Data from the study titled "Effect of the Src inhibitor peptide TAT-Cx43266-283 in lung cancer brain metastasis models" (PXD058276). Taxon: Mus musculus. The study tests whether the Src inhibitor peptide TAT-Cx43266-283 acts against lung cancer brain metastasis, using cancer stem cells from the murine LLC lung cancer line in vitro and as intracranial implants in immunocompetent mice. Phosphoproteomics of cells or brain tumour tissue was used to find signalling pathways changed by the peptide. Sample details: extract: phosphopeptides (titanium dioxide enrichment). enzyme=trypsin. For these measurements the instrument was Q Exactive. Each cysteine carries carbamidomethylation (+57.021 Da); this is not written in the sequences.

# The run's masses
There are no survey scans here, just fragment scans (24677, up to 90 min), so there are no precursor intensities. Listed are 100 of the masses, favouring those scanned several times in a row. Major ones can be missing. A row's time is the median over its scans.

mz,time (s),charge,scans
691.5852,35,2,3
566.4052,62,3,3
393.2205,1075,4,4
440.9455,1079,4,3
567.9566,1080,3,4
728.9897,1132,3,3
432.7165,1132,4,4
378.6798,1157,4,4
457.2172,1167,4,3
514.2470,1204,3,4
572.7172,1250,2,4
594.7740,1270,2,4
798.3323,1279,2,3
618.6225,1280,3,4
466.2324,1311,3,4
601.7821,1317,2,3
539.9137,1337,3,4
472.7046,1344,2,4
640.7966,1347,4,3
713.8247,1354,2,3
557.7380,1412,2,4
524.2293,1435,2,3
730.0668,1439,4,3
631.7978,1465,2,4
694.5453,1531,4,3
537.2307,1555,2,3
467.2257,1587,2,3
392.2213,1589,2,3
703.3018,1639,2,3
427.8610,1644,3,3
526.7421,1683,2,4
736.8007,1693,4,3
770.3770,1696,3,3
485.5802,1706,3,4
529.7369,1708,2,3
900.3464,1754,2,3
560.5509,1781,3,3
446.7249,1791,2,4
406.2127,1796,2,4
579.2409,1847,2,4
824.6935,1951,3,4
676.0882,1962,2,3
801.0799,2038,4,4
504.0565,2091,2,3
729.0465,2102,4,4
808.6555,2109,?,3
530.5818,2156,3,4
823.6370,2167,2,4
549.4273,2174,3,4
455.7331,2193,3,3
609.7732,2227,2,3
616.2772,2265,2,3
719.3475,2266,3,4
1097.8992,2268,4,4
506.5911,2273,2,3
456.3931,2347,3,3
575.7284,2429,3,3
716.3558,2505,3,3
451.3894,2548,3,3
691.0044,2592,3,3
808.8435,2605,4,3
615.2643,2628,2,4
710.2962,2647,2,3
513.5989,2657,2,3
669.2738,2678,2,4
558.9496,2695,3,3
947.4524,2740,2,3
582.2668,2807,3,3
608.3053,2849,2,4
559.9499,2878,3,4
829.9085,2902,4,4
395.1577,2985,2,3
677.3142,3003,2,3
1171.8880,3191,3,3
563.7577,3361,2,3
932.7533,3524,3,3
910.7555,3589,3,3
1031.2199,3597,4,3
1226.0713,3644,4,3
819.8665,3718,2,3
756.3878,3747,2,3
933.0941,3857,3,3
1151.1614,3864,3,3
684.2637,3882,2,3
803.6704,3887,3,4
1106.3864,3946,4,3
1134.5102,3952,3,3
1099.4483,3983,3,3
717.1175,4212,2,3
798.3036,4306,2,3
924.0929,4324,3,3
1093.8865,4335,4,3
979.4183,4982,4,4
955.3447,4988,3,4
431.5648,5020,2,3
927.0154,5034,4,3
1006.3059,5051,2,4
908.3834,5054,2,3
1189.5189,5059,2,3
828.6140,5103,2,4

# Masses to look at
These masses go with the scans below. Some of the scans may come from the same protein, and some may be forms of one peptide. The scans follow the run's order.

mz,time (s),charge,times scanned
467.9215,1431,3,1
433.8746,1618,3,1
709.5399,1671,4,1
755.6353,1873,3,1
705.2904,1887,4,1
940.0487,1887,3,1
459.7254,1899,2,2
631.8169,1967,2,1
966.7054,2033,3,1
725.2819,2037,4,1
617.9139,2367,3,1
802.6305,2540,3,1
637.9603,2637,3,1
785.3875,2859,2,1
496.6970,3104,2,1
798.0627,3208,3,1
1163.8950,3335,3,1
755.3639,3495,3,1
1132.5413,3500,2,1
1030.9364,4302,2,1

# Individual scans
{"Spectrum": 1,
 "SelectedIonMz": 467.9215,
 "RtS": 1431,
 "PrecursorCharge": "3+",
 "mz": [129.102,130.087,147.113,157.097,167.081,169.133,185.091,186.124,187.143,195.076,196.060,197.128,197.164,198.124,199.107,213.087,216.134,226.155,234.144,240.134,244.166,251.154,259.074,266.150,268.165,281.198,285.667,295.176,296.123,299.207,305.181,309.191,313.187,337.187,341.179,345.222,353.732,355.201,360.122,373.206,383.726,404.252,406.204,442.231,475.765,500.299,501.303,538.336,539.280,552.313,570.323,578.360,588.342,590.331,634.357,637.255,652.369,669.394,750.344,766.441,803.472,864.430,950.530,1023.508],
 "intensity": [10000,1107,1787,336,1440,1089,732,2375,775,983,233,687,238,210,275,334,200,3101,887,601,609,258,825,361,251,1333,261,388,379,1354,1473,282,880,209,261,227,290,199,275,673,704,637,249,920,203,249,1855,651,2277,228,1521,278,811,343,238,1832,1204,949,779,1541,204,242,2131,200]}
Best hit: KPKPSPVS(ph)PVASK
Chance of being right: 99%
Alternatives: none in contention
Protein: E3 ubiquitin-protein ligase RNF213 (Rnf213, E9Q555)
Interpreted peaks: 129.102 [y1-H2O], 130.087 [y1-NH3], 147.113 [y1], 216.134 [y2-H2O], 226.155 [b2], 234.144 [y2], 251.154 [y5++], 268.165 [int(PVA)], 285.667 [y6-H3PO4++], 295.176 [int(KPS-H2O)], 305.181 [y3], 309.191 [b6-H2O++], 313.187 [int(KPS)], 383.726 [y8-H3PO4++], 404.252 [y4], 442.231 [b8-H2O++], 475.765 [y10-H3PO4++], 500.299 [b10-H3PO4++], 501.303 [y5], 538.336 [b5], 570.323 [y6-H3PO4], 588.342 [y12-H3PO4++], 669.394 [y7-H3PO4], 750.344 [y7-NH3], 766.441 [y8-H3PO4], 803.472 [b8-H3PO4], 864.430 [y8], 950.530 [y10-H3PO4]

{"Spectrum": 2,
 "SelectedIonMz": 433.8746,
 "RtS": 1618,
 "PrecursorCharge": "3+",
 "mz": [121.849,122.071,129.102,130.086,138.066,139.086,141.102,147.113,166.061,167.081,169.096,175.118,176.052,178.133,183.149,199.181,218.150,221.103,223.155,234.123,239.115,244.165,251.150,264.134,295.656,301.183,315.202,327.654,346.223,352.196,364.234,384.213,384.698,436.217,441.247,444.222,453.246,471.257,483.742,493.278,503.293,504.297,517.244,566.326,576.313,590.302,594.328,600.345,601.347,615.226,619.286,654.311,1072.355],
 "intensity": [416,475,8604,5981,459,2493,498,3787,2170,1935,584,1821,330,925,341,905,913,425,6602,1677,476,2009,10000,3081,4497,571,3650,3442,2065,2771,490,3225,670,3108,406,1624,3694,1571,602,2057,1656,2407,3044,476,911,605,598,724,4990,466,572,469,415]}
Best hit: HLLETHSS(ph)PAK
Chance of being right: 70%
Alternatives: HLLETHS(ph)SPAK, probability 30%
The doubt is over which residue is modified.
Protein: Aftiphilin (Aftph, Q80WT5)
Interpreted peaks under the best match: 129.102 [y1-H2O], 130.086 [y1-NH3], 147.113 [y1], 218.150 [y2], 223.155 [a2], 251.150 [b2], 315.202 [y3], 346.223 [b3-H2O], 364.234 [b3], 444.222 [b8-H3PO4++], 471.257 [y5-H3PO4], 493.278 [b4], 566.326 [a5], 576.313 [b5-H2O], 594.328 [b5]

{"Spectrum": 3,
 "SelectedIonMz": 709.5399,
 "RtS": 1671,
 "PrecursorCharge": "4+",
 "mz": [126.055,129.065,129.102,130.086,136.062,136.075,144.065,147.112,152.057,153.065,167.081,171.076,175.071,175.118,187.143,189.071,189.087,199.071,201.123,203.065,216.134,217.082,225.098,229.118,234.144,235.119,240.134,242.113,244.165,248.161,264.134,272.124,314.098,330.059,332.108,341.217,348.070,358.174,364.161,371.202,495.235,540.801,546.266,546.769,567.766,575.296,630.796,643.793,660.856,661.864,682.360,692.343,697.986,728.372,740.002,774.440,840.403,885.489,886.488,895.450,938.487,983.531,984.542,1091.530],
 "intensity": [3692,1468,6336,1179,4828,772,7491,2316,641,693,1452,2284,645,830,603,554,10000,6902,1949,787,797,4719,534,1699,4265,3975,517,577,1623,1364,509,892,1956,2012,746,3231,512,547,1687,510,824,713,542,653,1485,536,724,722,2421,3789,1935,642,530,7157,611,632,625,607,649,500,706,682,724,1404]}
Best hit: DTDSTGSPDRDGM(ox)QPS(ph)PHEPPYHSK via the M+1 peak
Chance of being right: 45%
Alternatives: DTDSTGS(ph)PDRDGM(ox)QPSPHEPPYHSK via the M+1 peak, probability 40%
The doubt is over which residue is modified.
Protein: SH3-containing GRB2-like protein 3-interacting protein 1 (Sgip1, Q8VD37), if the peptide is right
Interpreted peaks under the best match: 129.102 [y1-H2O], 130.086 [y1-NH3], 136.075 [immonium Y], 147.112 [y1], 189.087 [a2], 199.071 [b2-H2O], 216.134 [y2-H2O], 217.082 [b2], 234.144 [y2], 242.113 [int(GSP)], 314.098 [b3-H2O], 332.108 [b3], 358.174 [int(PPY)], 364.161 [int(PHE)], 371.202 [y3], 495.235 [int(PPYH)], 546.266 [y9++], 546.769 [y9++ M+1], 728.372 [y6], 1091.530 [y9]

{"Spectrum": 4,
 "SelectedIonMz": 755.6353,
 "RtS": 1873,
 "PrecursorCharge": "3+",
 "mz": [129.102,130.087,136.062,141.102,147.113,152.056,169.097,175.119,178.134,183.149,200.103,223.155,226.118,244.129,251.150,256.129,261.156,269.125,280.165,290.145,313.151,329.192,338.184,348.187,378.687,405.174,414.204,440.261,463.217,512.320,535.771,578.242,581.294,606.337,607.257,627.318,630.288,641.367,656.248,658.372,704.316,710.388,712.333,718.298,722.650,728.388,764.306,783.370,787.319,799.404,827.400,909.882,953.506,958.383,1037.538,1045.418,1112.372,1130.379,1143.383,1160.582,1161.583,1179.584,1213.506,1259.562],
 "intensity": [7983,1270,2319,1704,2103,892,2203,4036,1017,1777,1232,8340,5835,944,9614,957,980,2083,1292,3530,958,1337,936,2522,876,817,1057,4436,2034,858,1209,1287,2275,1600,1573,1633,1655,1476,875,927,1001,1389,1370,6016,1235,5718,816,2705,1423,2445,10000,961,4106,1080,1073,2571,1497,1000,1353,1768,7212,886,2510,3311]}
Best hit: not identified

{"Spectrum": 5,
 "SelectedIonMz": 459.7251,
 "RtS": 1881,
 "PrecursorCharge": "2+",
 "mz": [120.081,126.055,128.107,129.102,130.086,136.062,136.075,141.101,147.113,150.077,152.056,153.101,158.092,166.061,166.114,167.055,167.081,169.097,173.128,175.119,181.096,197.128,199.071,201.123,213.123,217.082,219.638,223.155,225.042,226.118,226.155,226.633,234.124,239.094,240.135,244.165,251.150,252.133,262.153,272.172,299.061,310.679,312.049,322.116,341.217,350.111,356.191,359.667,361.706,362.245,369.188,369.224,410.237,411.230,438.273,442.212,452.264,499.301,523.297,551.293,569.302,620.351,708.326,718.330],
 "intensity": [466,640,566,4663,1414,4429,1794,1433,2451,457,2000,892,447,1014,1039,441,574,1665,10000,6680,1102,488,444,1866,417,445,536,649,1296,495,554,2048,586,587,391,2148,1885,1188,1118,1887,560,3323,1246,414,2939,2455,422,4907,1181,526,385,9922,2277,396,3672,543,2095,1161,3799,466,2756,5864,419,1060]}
Best hit: TVPAT(ph)PPR
Chance of being right: 99%
Alternatives: none in contention
Protein: SH3-containing GRB2-like protein 3-interacting protein 1 (Sgip1, Q8VD37)
Interpreted peaks: 141.101 [int(PA-CO)], 158.092 [y1-NH3], 169.097 [int(PA)], 173.128 [a2], 175.119 [y1], 197.128 [int(VP)], 201.123 [b2], 226.633 [y4-H3PO4++], 262.153 [y5-H3PO4++], 272.172 [y2], 310.679 [y6-H3PO4++], 350.111 [int(PAT(ph))], 359.667 [y6++], 369.224 [y3], 452.264 [y4-H3PO4], 523.297 [y5-H3PO4], 620.351 [y6-H3PO4], 718.330 [y6]

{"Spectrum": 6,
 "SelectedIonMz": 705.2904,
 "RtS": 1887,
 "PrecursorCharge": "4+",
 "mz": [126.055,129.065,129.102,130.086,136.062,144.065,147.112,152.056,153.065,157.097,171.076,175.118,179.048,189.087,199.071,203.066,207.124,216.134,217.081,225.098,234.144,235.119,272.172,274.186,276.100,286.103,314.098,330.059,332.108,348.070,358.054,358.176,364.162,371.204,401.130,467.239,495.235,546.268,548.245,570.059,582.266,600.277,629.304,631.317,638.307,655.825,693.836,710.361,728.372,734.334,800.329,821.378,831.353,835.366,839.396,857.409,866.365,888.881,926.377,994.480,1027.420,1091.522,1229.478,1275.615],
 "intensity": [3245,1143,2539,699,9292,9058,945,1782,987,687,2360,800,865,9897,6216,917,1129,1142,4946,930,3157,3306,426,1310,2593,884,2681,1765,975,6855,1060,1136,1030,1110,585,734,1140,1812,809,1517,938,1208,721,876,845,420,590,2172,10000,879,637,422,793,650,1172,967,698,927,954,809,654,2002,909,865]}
Best hit: DTDSTGS(ph)PDRDGMQPSPHEPPYHSK
Chance of being right: 70%
Alternatives: DTDS(ph)TGSPDRDGMQPSPHEPPYHSK, probability 10%; DTDSTGSPDRDGMQPS(ph)PHEPPYHSK, probability 5%
The doubt is over which residue is modified.
Protein: SH3-containing GRB2-like protein 3-interacting protein 1 (Sgip1, Q8VD37)
Interpreted peaks under the best match: 129.102 [y1-H2O], 130.086 [y1-NH3], 147.112 [y1], 189.087 [a2], 199.071 [b2-H2O], 203.066 [int(DS)], 207.124 [int(PH-CO)], 216.134 [y2-H2O], 217.081 [b2], 225.098 [int(HS)], 234.144 [y2], 235.119 [int(PH)], 314.098 [b3-H2O], 332.108 [b3], 358.176 [int(PPY)], 364.162 [int(PHE)], 371.204 [y3], 401.130 [b4-H2O], 495.235 [int(PPYH)], 546.268 [y9++], 548.245 [int(PSPHE)], 582.266 [int(PPYHS)], 629.304 [y11-H2O++], 631.317 [y5], 638.307 [y11++], 693.836 [y12-NH3++], 710.361 [y6-H2O], 728.372 [y6], 839.396 [y7-H2O], 857.409 [y7], 994.480 [y8], 1091.522 [y9], 1275.615 [y11]

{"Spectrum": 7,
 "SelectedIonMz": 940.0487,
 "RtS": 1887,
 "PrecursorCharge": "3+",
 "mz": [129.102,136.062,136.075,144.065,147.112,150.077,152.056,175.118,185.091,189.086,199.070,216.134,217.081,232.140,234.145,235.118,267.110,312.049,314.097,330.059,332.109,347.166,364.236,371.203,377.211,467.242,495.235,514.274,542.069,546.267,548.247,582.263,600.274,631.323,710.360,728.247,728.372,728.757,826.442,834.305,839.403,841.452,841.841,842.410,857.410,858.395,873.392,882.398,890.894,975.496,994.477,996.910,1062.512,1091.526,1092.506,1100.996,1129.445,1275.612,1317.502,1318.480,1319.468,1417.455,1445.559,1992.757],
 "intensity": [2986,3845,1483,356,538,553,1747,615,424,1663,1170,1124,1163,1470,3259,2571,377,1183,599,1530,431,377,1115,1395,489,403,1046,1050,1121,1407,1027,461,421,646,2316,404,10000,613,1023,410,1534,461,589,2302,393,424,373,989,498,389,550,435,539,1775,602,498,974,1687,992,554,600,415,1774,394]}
Best hit: DTDSTGS(ph)PDRDGMQPSPHEPPYHSK
Chance of being right: 95%
Alternatives: none in contention
Protein: SH3-containing GRB2-like protein 3-interacting protein 1 (Sgip1, Q8VD37)
Interpreted peaks: 129.102 [y1-H2O], 136.075 [immonium Y], 147.112 [y1], 185.091 [int(PS)], 189.086 [a2], 199.070 [b2-H2O], 216.134 [y2-H2O], 217.081 [b2], 234.145 [y2], 235.118 [int(PH)], 267.110 [int(HE)], 314.097 [b3-H2O], 332.109 [b3], 371.203 [y3], 495.235 [int(PPYH)], 546.267 [y9++], 548.247 [int(PSPHE)], 582.263 [int(PPYHS)], 631.323 [y5], 710.360 [y6-H2O], 728.372 [y6], 839.403 [y7-H2O], 857.410 [y7], 994.477 [y8], 996.910 [b19-H3PO4++], 1091.526 [y9], 1100.996 [y20-H3PO4++], 1129.445 [b11-H3PO4], 1275.612 [y11], 1317.502 [b13-H3PO4], 1445.559 [b14-H3PO4]

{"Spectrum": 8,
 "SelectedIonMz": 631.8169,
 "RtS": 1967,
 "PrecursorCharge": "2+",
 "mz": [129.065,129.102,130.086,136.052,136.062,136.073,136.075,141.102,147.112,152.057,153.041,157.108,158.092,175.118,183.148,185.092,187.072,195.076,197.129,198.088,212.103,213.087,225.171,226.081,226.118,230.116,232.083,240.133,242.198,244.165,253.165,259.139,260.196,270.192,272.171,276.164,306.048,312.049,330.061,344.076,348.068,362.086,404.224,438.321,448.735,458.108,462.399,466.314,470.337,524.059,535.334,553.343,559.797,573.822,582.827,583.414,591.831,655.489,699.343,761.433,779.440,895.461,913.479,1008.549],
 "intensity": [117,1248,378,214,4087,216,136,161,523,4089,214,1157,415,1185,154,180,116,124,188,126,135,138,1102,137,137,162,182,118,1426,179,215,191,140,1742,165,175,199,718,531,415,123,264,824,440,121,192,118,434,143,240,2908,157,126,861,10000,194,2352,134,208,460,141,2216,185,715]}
Best hit: RIPVS(ph)PEQTR
Chance of being right: 99%
Alternatives: none in contention
Protein: Actin-related protein 8 (Actr8, Q8R2S9)
Interpreted peaks: 157.108 [y1-H2O], 158.092 [y1-NH3], 175.118 [y1], 197.129 [int(PV)], 242.198 [a2], 253.165 [b2-NH3], 259.139 [y2-NH3], 270.192 [b2], 276.164 [y2], 404.224 [y3], 438.321 [a4], 466.314 [b4], 535.334 [b5-H3PO4], 582.827 [p-H3PO4++], 699.343 [y6-H3PO4], 761.433 [b7-H3PO4], 895.461 [y8-H3PO4], 1008.549 [y9-H3PO4]

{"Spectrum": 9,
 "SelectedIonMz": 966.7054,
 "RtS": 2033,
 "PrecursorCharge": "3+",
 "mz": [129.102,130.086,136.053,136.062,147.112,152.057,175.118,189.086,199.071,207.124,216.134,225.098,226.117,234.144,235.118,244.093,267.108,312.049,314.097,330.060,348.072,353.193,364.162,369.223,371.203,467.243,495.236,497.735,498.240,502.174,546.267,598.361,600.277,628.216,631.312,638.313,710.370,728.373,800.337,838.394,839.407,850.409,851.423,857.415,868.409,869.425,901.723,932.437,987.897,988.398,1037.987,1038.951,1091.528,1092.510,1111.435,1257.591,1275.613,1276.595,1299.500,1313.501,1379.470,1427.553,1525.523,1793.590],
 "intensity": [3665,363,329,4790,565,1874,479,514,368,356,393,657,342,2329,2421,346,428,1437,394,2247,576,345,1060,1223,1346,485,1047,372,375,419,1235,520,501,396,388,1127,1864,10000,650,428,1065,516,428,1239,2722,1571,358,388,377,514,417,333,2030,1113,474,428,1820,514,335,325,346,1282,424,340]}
Best hit: DTDS(ph)TGS(ph)PDRDGMQPSPHEPPYHSK
Chance of being right: 40%
Alternatives: DT(ph)DSTGS(ph)PDRDGMQPSPHEPPYHSK, probability 30%; DTDST(ph)GS(ph)PDRDGMQPSPHEPPYHSK, probability 10%
The doubt is over which residue is modified.
Protein: SH3-containing GRB2-like protein 3-interacting protein 1 (Sgip1, Q8VD37)
Interpreted peaks under the best match: 129.102 [y1-H2O], 130.086 [y1-NH3], 147.112 [y1], 189.086 [a2], 199.071 [b2-H2O], 207.124 [int(PH-CO)], 216.134 [y2-H2O], 225.098 [int(HS)], 226.117 [int(QP)], 234.144 [y2], 235.118 [int(PH)], 267.108 [int(HE)], 314.097 [b3-H2O], 353.193 [y3-H2O], 364.162 [int(PHE)], 371.203 [y3], 495.236 [int(PPYH)], 497.735 [y8++], 498.240 [y8++ M+1], 502.174 [b5-H3PO4], 546.267 [y9++], 631.312 [y5], 638.313 [y11++], 710.370 [y6-H2O], 728.373 [y6], 839.407 [y7-H2O], 857.415 [y7], 1037.987 [y18++], 1091.528 [y9], 1257.591 [y11-H2O], 1275.613 [y11], 1525.523 [b14-H3PO4]

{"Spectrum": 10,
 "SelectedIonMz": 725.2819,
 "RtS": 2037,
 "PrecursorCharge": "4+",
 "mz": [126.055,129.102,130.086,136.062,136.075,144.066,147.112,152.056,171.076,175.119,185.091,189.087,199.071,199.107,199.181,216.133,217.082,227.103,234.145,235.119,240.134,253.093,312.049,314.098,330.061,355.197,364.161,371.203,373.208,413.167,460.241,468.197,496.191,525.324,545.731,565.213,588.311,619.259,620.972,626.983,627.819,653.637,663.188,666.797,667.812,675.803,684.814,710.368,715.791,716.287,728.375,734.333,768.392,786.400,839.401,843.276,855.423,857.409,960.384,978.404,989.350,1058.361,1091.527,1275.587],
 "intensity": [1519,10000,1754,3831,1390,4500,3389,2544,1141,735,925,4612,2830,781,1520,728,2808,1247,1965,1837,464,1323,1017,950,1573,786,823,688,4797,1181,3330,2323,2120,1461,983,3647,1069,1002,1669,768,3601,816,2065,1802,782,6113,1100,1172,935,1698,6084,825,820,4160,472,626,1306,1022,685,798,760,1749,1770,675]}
Relative to scan 7, the neutral mass is about 79.97 Da heavier. Shared peaks include scan 7's b2, y1, y2, y3, y6, y7 and y9.
Best hit: DTDSTGS(ph)PDRDGMQPS(ph)PHEPPYHSK
Chance of being right: 60%
Alternatives: DTDS(ph)TGSPDRDGMQPS(ph)PHEPPYHSK, probability 10%; DTDS(ph)TGS(ph)PDRDGMQPSPHEPPYHSK, probability 5%; DTDST(ph)GSPDRDGMQPS(ph)PHEPPYHSK, probability 5%
The doubt is over which residue is modified.
Protein: SH3-containing GRB2-like protein 3-interacting protein 1 (Sgip1, Q8VD37)
Interpreted peaks under the best match: 129.102 [y1-H2O], 130.086 [y1-NH3], 136.075 [immonium Y], 147.112 [y1], 189.087 [a2], 199.071 [b2-H2O], 216.133 [y2-H2O], 217.082 [b2], 234.145 [y2], 314.098 [b3-H2O], 364.161 [int(PHE)], 371.203 [y3], 710.368 [y6-H2O], 728.375 [y6], 839.401 [y7-H2O], 857.409 [y7], 1091.527 [y9]

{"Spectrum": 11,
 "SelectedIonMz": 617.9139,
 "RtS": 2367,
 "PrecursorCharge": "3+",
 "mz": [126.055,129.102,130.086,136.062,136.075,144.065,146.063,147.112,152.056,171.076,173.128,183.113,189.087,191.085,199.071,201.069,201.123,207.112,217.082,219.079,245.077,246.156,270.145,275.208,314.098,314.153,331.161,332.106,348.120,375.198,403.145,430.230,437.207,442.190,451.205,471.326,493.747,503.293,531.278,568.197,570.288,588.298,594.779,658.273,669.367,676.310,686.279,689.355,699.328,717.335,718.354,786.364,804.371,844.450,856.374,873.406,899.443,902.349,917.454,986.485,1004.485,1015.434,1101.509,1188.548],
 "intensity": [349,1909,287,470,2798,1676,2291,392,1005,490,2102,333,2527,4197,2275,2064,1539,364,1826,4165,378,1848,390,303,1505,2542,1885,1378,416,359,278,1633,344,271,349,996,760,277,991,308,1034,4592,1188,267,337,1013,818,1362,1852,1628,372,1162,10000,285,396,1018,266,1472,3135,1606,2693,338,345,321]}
Best hit: DTDAYSDLS(ph)DGEKEAR
Chance of being right: 99%
Alternatives: none in contention
Protein: Protein FAM131B (Fam131b, Q3TY60)
Interpreted peaks: 136.075 [immonium Y], 189.087 [a2], 199.071 [b2-H2O], 217.082 [b2], 246.156 [y2], 314.098 [b3-H2O], 332.106 [b3], 375.198 [y3], 403.145 [b4], 437.207 [y8-H3PO4++], 493.747 [y9-H3PO4++], 503.293 [y4], 594.779 [y11-H3PO4++], 676.310 [y12-H3PO4++], 689.355 [y6], 786.364 [y7-H2O], 804.371 [y7], 873.406 [y8-H3PO4], 986.485 [y9-H3PO4], 1101.509 [y10-H3PO4], 1188.548 [y11-H3PO4]

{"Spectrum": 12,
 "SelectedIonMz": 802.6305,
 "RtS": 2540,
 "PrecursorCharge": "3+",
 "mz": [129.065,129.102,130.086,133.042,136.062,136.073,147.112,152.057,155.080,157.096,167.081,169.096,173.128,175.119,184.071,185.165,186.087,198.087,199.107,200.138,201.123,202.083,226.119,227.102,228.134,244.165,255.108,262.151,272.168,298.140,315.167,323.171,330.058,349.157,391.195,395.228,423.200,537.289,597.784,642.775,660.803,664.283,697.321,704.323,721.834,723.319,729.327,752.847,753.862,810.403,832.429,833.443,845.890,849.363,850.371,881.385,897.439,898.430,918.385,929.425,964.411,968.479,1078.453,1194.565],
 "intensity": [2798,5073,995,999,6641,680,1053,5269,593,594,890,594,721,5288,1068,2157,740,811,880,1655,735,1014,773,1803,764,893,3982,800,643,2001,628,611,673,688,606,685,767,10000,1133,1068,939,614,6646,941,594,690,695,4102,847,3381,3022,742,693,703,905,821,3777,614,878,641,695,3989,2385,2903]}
Best hit: AGGS(ph)PAS(ph)YHGS(ph)PEASLCPQHR
Chance of being right: 65%
Alternatives: AGGS(ph)PASY(ph)HGS(ph)PEASLCPQHR, probability 25%
The doubt is over which residue is modified.
Protein: MKIAA1065 protein (Epn2, Q69ZS5)
Interpreted peaks under the best match: 129.065 [b2], 133.042 [immonium C(cam)], 136.073 [immonium Y], 169.096 [int(PA)], 173.128 [int(SL-CO)], 175.119 [y1], 186.087 [b3], 199.107 [int(PE-CO)], 201.123 [int(SL)], 226.119 [int(PQ)], 227.102 [int(PE)], 255.108 [b4-H3PO4], 298.140 [int(PEA)], 349.157 [y5++], 423.200 [b6-H3PO4], 537.289 [y4], 597.784 [y10++], 660.803 [y12-H3PO4++], 697.321 [y5], 729.327 [y13-H3PO4++], 810.403 [y6], 897.439 [y7], 968.479 [y8], 1194.565 [y10]

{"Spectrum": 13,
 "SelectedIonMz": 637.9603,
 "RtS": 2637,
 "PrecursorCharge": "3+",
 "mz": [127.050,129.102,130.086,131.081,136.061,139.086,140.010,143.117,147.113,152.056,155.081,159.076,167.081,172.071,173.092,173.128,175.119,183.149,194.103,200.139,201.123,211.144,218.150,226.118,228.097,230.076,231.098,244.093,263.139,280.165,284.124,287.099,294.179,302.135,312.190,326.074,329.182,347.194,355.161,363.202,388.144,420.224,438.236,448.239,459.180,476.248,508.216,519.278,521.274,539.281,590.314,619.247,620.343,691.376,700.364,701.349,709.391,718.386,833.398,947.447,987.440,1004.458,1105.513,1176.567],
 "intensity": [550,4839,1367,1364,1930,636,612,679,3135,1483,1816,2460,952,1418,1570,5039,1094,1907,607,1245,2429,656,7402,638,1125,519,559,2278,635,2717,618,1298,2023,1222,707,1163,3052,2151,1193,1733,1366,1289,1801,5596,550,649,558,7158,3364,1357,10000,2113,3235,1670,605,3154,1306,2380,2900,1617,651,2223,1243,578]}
Best hit: TGS(ph)PLTVATGNDQAATEAK
Chance of being right: 98%
Alternatives: none in contention
Protein: SH3-containing GRB2-like protein 3-interacting protein 1 (Sgip1, Q8VD37)
Interpreted peaks: 129.102 [y1-H2O], 130.086 [y1-NH3], 131.081 [a2], 147.113 [y1], 155.081 [int(AT-H2O)], 159.076 [b2], 172.071 [int(GN)], 173.092 [int(AT)], 183.149 [int(PL-CO)], 200.139 [y2-H2O], 201.123 [y2-NH3], 211.144 [int(PL)], 218.150 [y2], 228.097 [b3-H3PO4], 230.076 [int(ND)], 231.098 [int(TE)], 244.093 [int(DQ)], 284.124 [int(ATE-H2O)], 287.099 [int(GND)], 294.179 [int(PLT-H2O)], 302.135 [int(ATE)], 312.190 [int(PLT)], 326.074 [b3], 329.182 [y3-H2O], 347.194 [y3], 388.144 [int(TGND)], 438.236 [b5-H3PO4], 448.239 [y4], 519.278 [y5], 539.281 [b6-H3PO4], 590.314 [y6], 619.247 [b6-H2O], 700.364 [y7-H2O], 701.349 [y7-NH3], 709.391 [b8-H3PO4], 833.398 [y8], 947.447 [y9], 987.440 [y10-NH3], 1004.458 [y10], 1105.513 [y11]

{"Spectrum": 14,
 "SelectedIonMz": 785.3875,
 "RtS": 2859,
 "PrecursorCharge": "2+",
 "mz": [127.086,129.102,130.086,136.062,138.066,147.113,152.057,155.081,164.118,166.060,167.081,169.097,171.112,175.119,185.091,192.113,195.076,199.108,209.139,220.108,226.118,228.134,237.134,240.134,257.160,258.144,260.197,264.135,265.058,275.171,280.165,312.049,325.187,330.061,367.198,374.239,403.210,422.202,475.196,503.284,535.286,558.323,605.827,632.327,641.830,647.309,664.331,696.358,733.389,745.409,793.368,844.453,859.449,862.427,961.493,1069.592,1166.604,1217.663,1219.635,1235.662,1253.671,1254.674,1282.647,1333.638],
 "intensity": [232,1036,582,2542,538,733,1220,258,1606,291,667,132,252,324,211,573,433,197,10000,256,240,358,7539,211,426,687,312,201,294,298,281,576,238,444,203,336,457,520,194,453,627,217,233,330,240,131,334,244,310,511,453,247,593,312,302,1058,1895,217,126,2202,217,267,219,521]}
Best hit: HVPS(ph)PLNLEEVQK
Chance of being right: 99%
Alternatives: none in contention
Protein: SH3-containing GRB2-like protein 3-interacting protein 1 (Sgip1, Q8VD37)
Interpreted peaks: 129.102 [y1-H2O], 130.086 [y1-NH3], 147.113 [y1], 209.139 [a2], 228.134 [int(LN)], 237.134 [b2], 257.160 [y2-H2O], 258.144 [y2-NH3], 265.058 [int(PS(ph))], 275.171 [y2], 325.187 [int(PLN)], 374.239 [y3], 403.210 [b4-H3PO4], 475.196 [int(PS(ph)PL)], 503.284 [y4], 632.327 [y5], 696.358 [int(PLNLEE)], 745.409 [y6], 859.449 [y7], 1069.592 [y9], 1235.662 [y11-H3PO4], 1333.638 [y11]

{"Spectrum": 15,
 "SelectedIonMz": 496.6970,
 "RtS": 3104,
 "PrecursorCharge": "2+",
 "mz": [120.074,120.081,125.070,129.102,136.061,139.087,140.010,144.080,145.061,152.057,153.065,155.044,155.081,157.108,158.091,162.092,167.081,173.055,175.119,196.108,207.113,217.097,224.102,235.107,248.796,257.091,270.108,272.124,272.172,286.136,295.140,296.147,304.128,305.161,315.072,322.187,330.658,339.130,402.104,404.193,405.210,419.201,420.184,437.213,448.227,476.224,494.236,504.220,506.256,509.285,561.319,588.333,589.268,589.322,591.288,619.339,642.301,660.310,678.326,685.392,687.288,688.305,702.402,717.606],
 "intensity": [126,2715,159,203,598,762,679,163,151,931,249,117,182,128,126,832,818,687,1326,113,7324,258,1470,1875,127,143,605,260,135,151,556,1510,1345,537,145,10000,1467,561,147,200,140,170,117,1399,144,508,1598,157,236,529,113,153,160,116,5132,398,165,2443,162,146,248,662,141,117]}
Best hit: SFS(ph)PGDFR
Chance of being right: 99%
Alternatives: none in contention
Protein: Aftiphilin (Aftph, Q80WT5)
Interpreted peaks: 120.081 [immonium F], 145.061 [int(GD-CO)], 155.081 [int(PG)], 157.108 [y1-H2O], 158.091 [y1-NH3], 173.055 [int(GD)], 175.119 [y1], 207.113 [a2], 217.097 [b2-H2O], 235.107 [b2], 270.108 [int(PGD)], 296.147 [y5++], 304.128 [b3-H3PO4], 305.161 [y2-NH3], 315.072 [int(FS(ph))], 322.187 [y2], 330.658 [y6-H3PO4++], 402.104 [b3], 404.193 [y7-H3PO4++], 419.201 [y3-H2O], 420.184 [y3-NH3], 437.213 [y3], 476.224 [y4-H2O], 494.236 [y4], 591.288 [y5], 660.310 [y6-H3PO4]

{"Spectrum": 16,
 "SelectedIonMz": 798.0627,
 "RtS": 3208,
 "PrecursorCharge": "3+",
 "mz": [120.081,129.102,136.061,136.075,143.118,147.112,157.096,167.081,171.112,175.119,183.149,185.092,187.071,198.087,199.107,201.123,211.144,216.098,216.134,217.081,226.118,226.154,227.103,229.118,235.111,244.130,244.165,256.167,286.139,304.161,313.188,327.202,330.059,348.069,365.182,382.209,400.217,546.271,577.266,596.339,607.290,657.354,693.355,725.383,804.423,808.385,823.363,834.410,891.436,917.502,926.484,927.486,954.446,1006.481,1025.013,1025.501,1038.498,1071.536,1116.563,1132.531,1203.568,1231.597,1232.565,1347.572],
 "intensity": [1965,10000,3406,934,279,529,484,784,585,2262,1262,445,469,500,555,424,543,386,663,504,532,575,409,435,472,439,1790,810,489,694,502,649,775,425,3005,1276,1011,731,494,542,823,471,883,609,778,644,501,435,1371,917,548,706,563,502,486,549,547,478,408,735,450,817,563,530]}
Best hit: KVAEQTFIKDDYLETLSS(ph)PK
Chance of being right: 95%
Alternatives: none in contention
Protein: SH3-containing GRB2-like protein 3-interacting protein 1 (Sgip1, Q8VD37)
Interpreted peaks: 120.081 [immonium F], 129.102 [y1-H2O], 136.075 [immonium Y], 147.112 [y1], 157.096 [y3-H3PO4++], 211.144 [b2-NH3], 226.154 [y2-H2O], 244.165 [y2], 313.188 [y3-H3PO4], 400.217 [y4-H3PO4], 657.354 [b6], 804.423 [b7], 823.363 [y7-H2O], 891.436 [b15++], 917.502 [b8], 954.446 [y8], 1038.498 [y17-H2O++], 1132.531 [y19++], 1232.565 [y10], 1347.572 [y11]

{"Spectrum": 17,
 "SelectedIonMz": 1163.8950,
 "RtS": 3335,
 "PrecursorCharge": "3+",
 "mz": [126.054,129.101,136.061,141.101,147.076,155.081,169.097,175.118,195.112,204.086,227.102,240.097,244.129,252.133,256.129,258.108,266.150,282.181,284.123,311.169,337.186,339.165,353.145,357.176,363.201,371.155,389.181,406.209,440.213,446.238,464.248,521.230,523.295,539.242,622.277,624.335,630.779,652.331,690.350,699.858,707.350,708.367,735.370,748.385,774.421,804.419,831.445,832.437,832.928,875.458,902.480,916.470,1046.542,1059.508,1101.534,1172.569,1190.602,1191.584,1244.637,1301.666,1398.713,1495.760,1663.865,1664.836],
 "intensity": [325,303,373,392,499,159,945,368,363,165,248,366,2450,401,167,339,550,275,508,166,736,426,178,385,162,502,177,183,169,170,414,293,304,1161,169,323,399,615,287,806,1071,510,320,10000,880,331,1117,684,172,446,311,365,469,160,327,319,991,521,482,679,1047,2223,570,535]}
Best hit: EQVVT(ph)PPAASDIPADSPAPAPPGPTGSAGPPGPPGPR
Chance of being right: 50%
Alternatives: EQVVTPPAASDIPADS(ph)PAPAPPGPTGSAGPPGPPGPR, probability 30%; EQVVTPPAAS(ph)DIPADSPAPAPPGPTGSAGPPGPPGPR, probability 5%
The doubt is over which residue is modified.
Protein: SH3-containing GRB2-like protein 3-interacting protein 1 (Sgip1, Q8VD37)
Interpreted peaks under the best match: 141.101 [int(PA-CO)], 155.081 [int(PG)], 169.097 [int(PA)], 175.118 [y1], 195.112 [int(PP)], 240.097 [b2-H2O], 252.133 [int(PPG)], 256.129 [int(SPA)], 258.108 [b2], 266.150 [int(PPA)], 282.181 [int(IPA)], 284.123 [int(PAD)], 337.186 [int(PPAA)], 339.165 [b3-H2O], 357.176 [b3], 363.201 [int(PAPP)], 371.155 [int(PADS)], 406.209 [int(PGPPG)], 446.238 [int(PPGPP)], 523.295 [y5], 539.242 [int(PPAASD)], 699.858 [y16++], 748.385 [y17++], 774.421 [y8], 804.419 [b8-H3PO4], 831.445 [y9], 832.437 [y19++], 875.458 [b9-H3PO4], 902.480 [y10], 916.470 [y21++], 1046.542 [y12], 1101.534 [y25++], 1190.602 [b12-H3PO4], 1244.637 [y14], 1301.666 [y15], 1398.713 [y16], 1495.760 [y17], 1663.865 [y19]

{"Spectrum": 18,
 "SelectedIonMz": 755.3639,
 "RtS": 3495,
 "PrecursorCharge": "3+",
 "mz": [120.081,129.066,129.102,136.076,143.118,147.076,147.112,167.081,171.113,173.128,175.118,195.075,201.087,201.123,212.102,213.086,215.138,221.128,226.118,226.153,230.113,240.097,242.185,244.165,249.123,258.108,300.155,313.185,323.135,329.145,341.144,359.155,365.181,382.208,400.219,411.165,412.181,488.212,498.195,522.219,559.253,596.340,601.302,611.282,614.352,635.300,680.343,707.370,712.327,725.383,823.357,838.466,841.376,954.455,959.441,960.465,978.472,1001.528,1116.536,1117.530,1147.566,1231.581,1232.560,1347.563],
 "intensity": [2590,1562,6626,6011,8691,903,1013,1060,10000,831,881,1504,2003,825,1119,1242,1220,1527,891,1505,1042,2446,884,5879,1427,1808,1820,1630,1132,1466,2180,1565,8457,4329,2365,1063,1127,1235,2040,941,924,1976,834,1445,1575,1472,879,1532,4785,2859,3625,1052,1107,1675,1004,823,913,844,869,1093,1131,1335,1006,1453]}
Relative to scan 16, this peptide measures about 128.10 Da lighter. The peaks in common include that scan's y1, y2, y8, y10 and y11.
Best hit: VAEQTFIKDDYLETLSS(ph)PK
Chance of being right: 99%
Alternatives: none in contention
Protein: SH3-containing GRB2-like protein 3-interacting protein 1 (Sgip1, Q8VD37)
Interpreted peaks: 120.081 [immonium F], 129.102 [y1-H2O], 136.076 [immonium Y], 143.118 [a2], 147.112 [y1], 171.113 [b2], 173.128 [int(LS-CO)], 201.087 [int(AE)], 201.123 [int(LS)], 212.102 [int(QT-H2O)], 215.138 [int(TL)], 221.128 [int(TF-CO)], 226.153 [y2-H2O], 230.113 [int(QT)], 240.097 [int(EQ-H2O)], 242.185 [int(IK)], 244.165 [y2], 249.123 [int(TF)], 258.108 [int(EQ)], 300.155 [b3], 313.185 [y3-H3PO4], 329.145 [int(AEQ)], 341.144 [int(EQT-H2O)], 359.155 [int(EQT)], 400.219 [y4-H3PO4], 411.165 [y3], 412.181 [y7-H2O++], 498.195 [y4], 522.219 [int(KDDY)], 559.253 [y9++], 611.282 [y5], 614.352 [y6-H3PO4], 712.327 [y6], 823.357 [y7-H2O], 841.376 [y7], 954.455 [y8], 1117.530 [y9], 1147.566 [b10], 1232.560 [y10], 1347.563 [y11]

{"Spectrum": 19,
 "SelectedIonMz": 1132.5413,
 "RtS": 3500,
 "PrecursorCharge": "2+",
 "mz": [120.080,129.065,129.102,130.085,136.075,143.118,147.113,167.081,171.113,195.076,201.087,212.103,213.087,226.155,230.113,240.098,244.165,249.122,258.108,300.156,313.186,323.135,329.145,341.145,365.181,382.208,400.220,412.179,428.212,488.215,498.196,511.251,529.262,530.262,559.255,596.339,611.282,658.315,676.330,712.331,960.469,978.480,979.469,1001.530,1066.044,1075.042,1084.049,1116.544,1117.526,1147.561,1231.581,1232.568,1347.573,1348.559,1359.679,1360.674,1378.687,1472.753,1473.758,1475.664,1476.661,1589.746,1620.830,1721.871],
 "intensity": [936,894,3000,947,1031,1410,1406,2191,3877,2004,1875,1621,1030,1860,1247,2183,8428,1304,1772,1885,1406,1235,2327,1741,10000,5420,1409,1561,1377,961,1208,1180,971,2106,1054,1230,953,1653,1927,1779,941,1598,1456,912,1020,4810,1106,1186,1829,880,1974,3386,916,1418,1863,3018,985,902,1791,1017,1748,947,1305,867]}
Same neutral mass as scan 18, in a different charge state and at about the same time. The peaks in common include that scan's b10, y1, y2, y4, y5, y6, y9 and y11.
Best hit: VAEQTFIKDDYLETLSS(ph)PK
Chance of being right: 95%
Alternatives: none in contention
Protein: SH3-containing GRB2-like protein 3-interacting protein 1 (Sgip1, Q8VD37)
Interpreted peaks: 120.080 [immonium F], 129.102 [y1-H2O], 130.085 [y1-NH3], 136.075 [immonium Y], 143.118 [a2], 147.113 [y1], 171.113 [b2], 226.155 [y2-H2O], 244.165 [y2], 300.156 [b3], 313.186 [y3-H3PO4], 329.145 [int(AEQ)], 400.220 [y4-H3PO4], 428.212 [b4], 498.196 [y4], 511.251 [b5-H2O], 529.262 [b5], 611.282 [y5], 658.315 [b6-H2O], 676.330 [b6], 712.331 [y6], 1117.526 [y9], 1147.561 [b10], 1347.573 [y11], 1475.664 [y12], 1476.661 [y12 M+1]

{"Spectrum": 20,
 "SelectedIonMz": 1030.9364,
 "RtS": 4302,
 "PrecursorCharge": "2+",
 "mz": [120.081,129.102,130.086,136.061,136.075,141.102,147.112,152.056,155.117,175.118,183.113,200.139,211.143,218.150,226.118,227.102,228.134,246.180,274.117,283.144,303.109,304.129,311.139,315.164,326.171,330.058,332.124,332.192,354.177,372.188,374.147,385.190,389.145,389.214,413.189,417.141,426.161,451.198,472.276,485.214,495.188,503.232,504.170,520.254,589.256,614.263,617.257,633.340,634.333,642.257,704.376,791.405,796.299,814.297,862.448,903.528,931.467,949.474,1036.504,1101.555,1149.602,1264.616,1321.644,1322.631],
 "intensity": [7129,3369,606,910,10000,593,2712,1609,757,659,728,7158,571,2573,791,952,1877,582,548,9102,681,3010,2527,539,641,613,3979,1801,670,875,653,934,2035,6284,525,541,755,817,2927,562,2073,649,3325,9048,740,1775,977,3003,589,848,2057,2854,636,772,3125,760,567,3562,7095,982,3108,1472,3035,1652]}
Best hit: YFDS(ph)FGDLSSASAIMGNAK
Chance of being right: 99%
Alternatives: none in contention
Protein: Hemoglobin subunit beta-1 (Hbb-b1, P02088) (or a close relative)
Interpreted peaks: 120.081 [immonium F], 129.102 [y1-H2O], 130.086 [y1-NH3], 136.075 [immonium Y], 147.112 [y1], 200.139 [y2-H2O], 218.150 [y2], 283.144 [a2], 303.109 [int(MGN)], 311.139 [b2], 315.164 [y3-NH3], 332.192 [y3], 372.188 [y4-NH3], 374.147 [int(MGNA)], 389.214 [y4], 426.161 [b3], 495.188 [b4-H3PO4], 503.232 [y5-NH3], 520.254 [y5], 633.340 [y6], 642.257 [b5-H3PO4], 704.376 [y7], 791.405 [y8], 814.297 [b7-H3PO4], 862.448 [y9], 931.467 [y10-H2O], 949.474 [y10], 1036.504 [y11], 1149.602 [y12], 1264.616 [y13], 1321.644 [y14]

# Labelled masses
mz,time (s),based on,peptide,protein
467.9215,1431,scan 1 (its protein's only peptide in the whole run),KPKPSPVS(ph)PVASK,Rnf213 (rests on one peptide)
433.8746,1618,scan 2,HLLETHSS(ph)PAK (site uncertain),Aftph
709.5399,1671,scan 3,DTDSTGSPDRDGM(ox)QPS(ph)PHEPPYHSK via the M+1 peak (only a guess),"Sgip1, if the peptide is right"
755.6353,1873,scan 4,unknown,-
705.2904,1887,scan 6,DTDSTGS(ph)PDRDGMQPSPHEPPYHSK (site uncertain),Sgip1
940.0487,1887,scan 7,DTDSTGS(ph)PDRDGMQPSPHEPPYHSK,Sgip1
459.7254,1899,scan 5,TVPAT(ph)PPR,Sgip1
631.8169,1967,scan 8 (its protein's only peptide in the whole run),RIPVS(ph)PEQTR,Actr8 (rests on one peptide)
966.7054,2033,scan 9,DTDS(ph)TGS(ph)PDRDGMQPSPHEPPYHSK (site uncertain),Sgip1
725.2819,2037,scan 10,DTDSTGS(ph)PDRDGMQPS(ph)PHEPPYHSK (site uncertain),Sgip1
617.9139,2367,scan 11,DTDAYSDLS(ph)DGEKEAR,Fam131b
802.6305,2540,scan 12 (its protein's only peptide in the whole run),AGGS(ph)PAS(ph)YHGS(ph)PEASLCPQHR (site uncertain),Epn2 (rests on one peptide)
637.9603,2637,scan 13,TGS(ph)PLTVATGNDQAATEAK,Sgip1
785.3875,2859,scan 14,HVPS(ph)PLNLEEVQK,Sgip1
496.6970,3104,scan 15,SFS(ph)PGDFR,Aftph
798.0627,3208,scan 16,KVAEQTFIKDDYLETLSS(ph)PK,Sgip1
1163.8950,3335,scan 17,EQVVT(ph)PPAASDIPADSPAPAPPGPTGSAGPPGPPGPR (site uncertain),Sgip1
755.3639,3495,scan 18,VAEQTFIKDDYLETLSS(ph)PK,Sgip1
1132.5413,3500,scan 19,VAEQTFIKDDYLETLSS(ph)PK,Sgip1
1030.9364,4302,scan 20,YFDS(ph)FGDLSSASAIMGNAK,Hbb-b1 (or a close relative)

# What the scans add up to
- Scans 2 and 15: 2 peptides of Aftiphilin (Aftph, Q80WT5). These scans cover residues 149-156 and 673-683 of its 931 residues.
- Scans 5, 6, 7, 9, 10, 13, 14, 16, 17, 18 and 19: 7 peptides of SH3-containing GRB2-like protein 3-interacting protein 1 (Sgip1, Q8VD37). These scans cover residues 21-45, 255-281 and 331-400 of its 806 residues. Scan 3 may belong here too.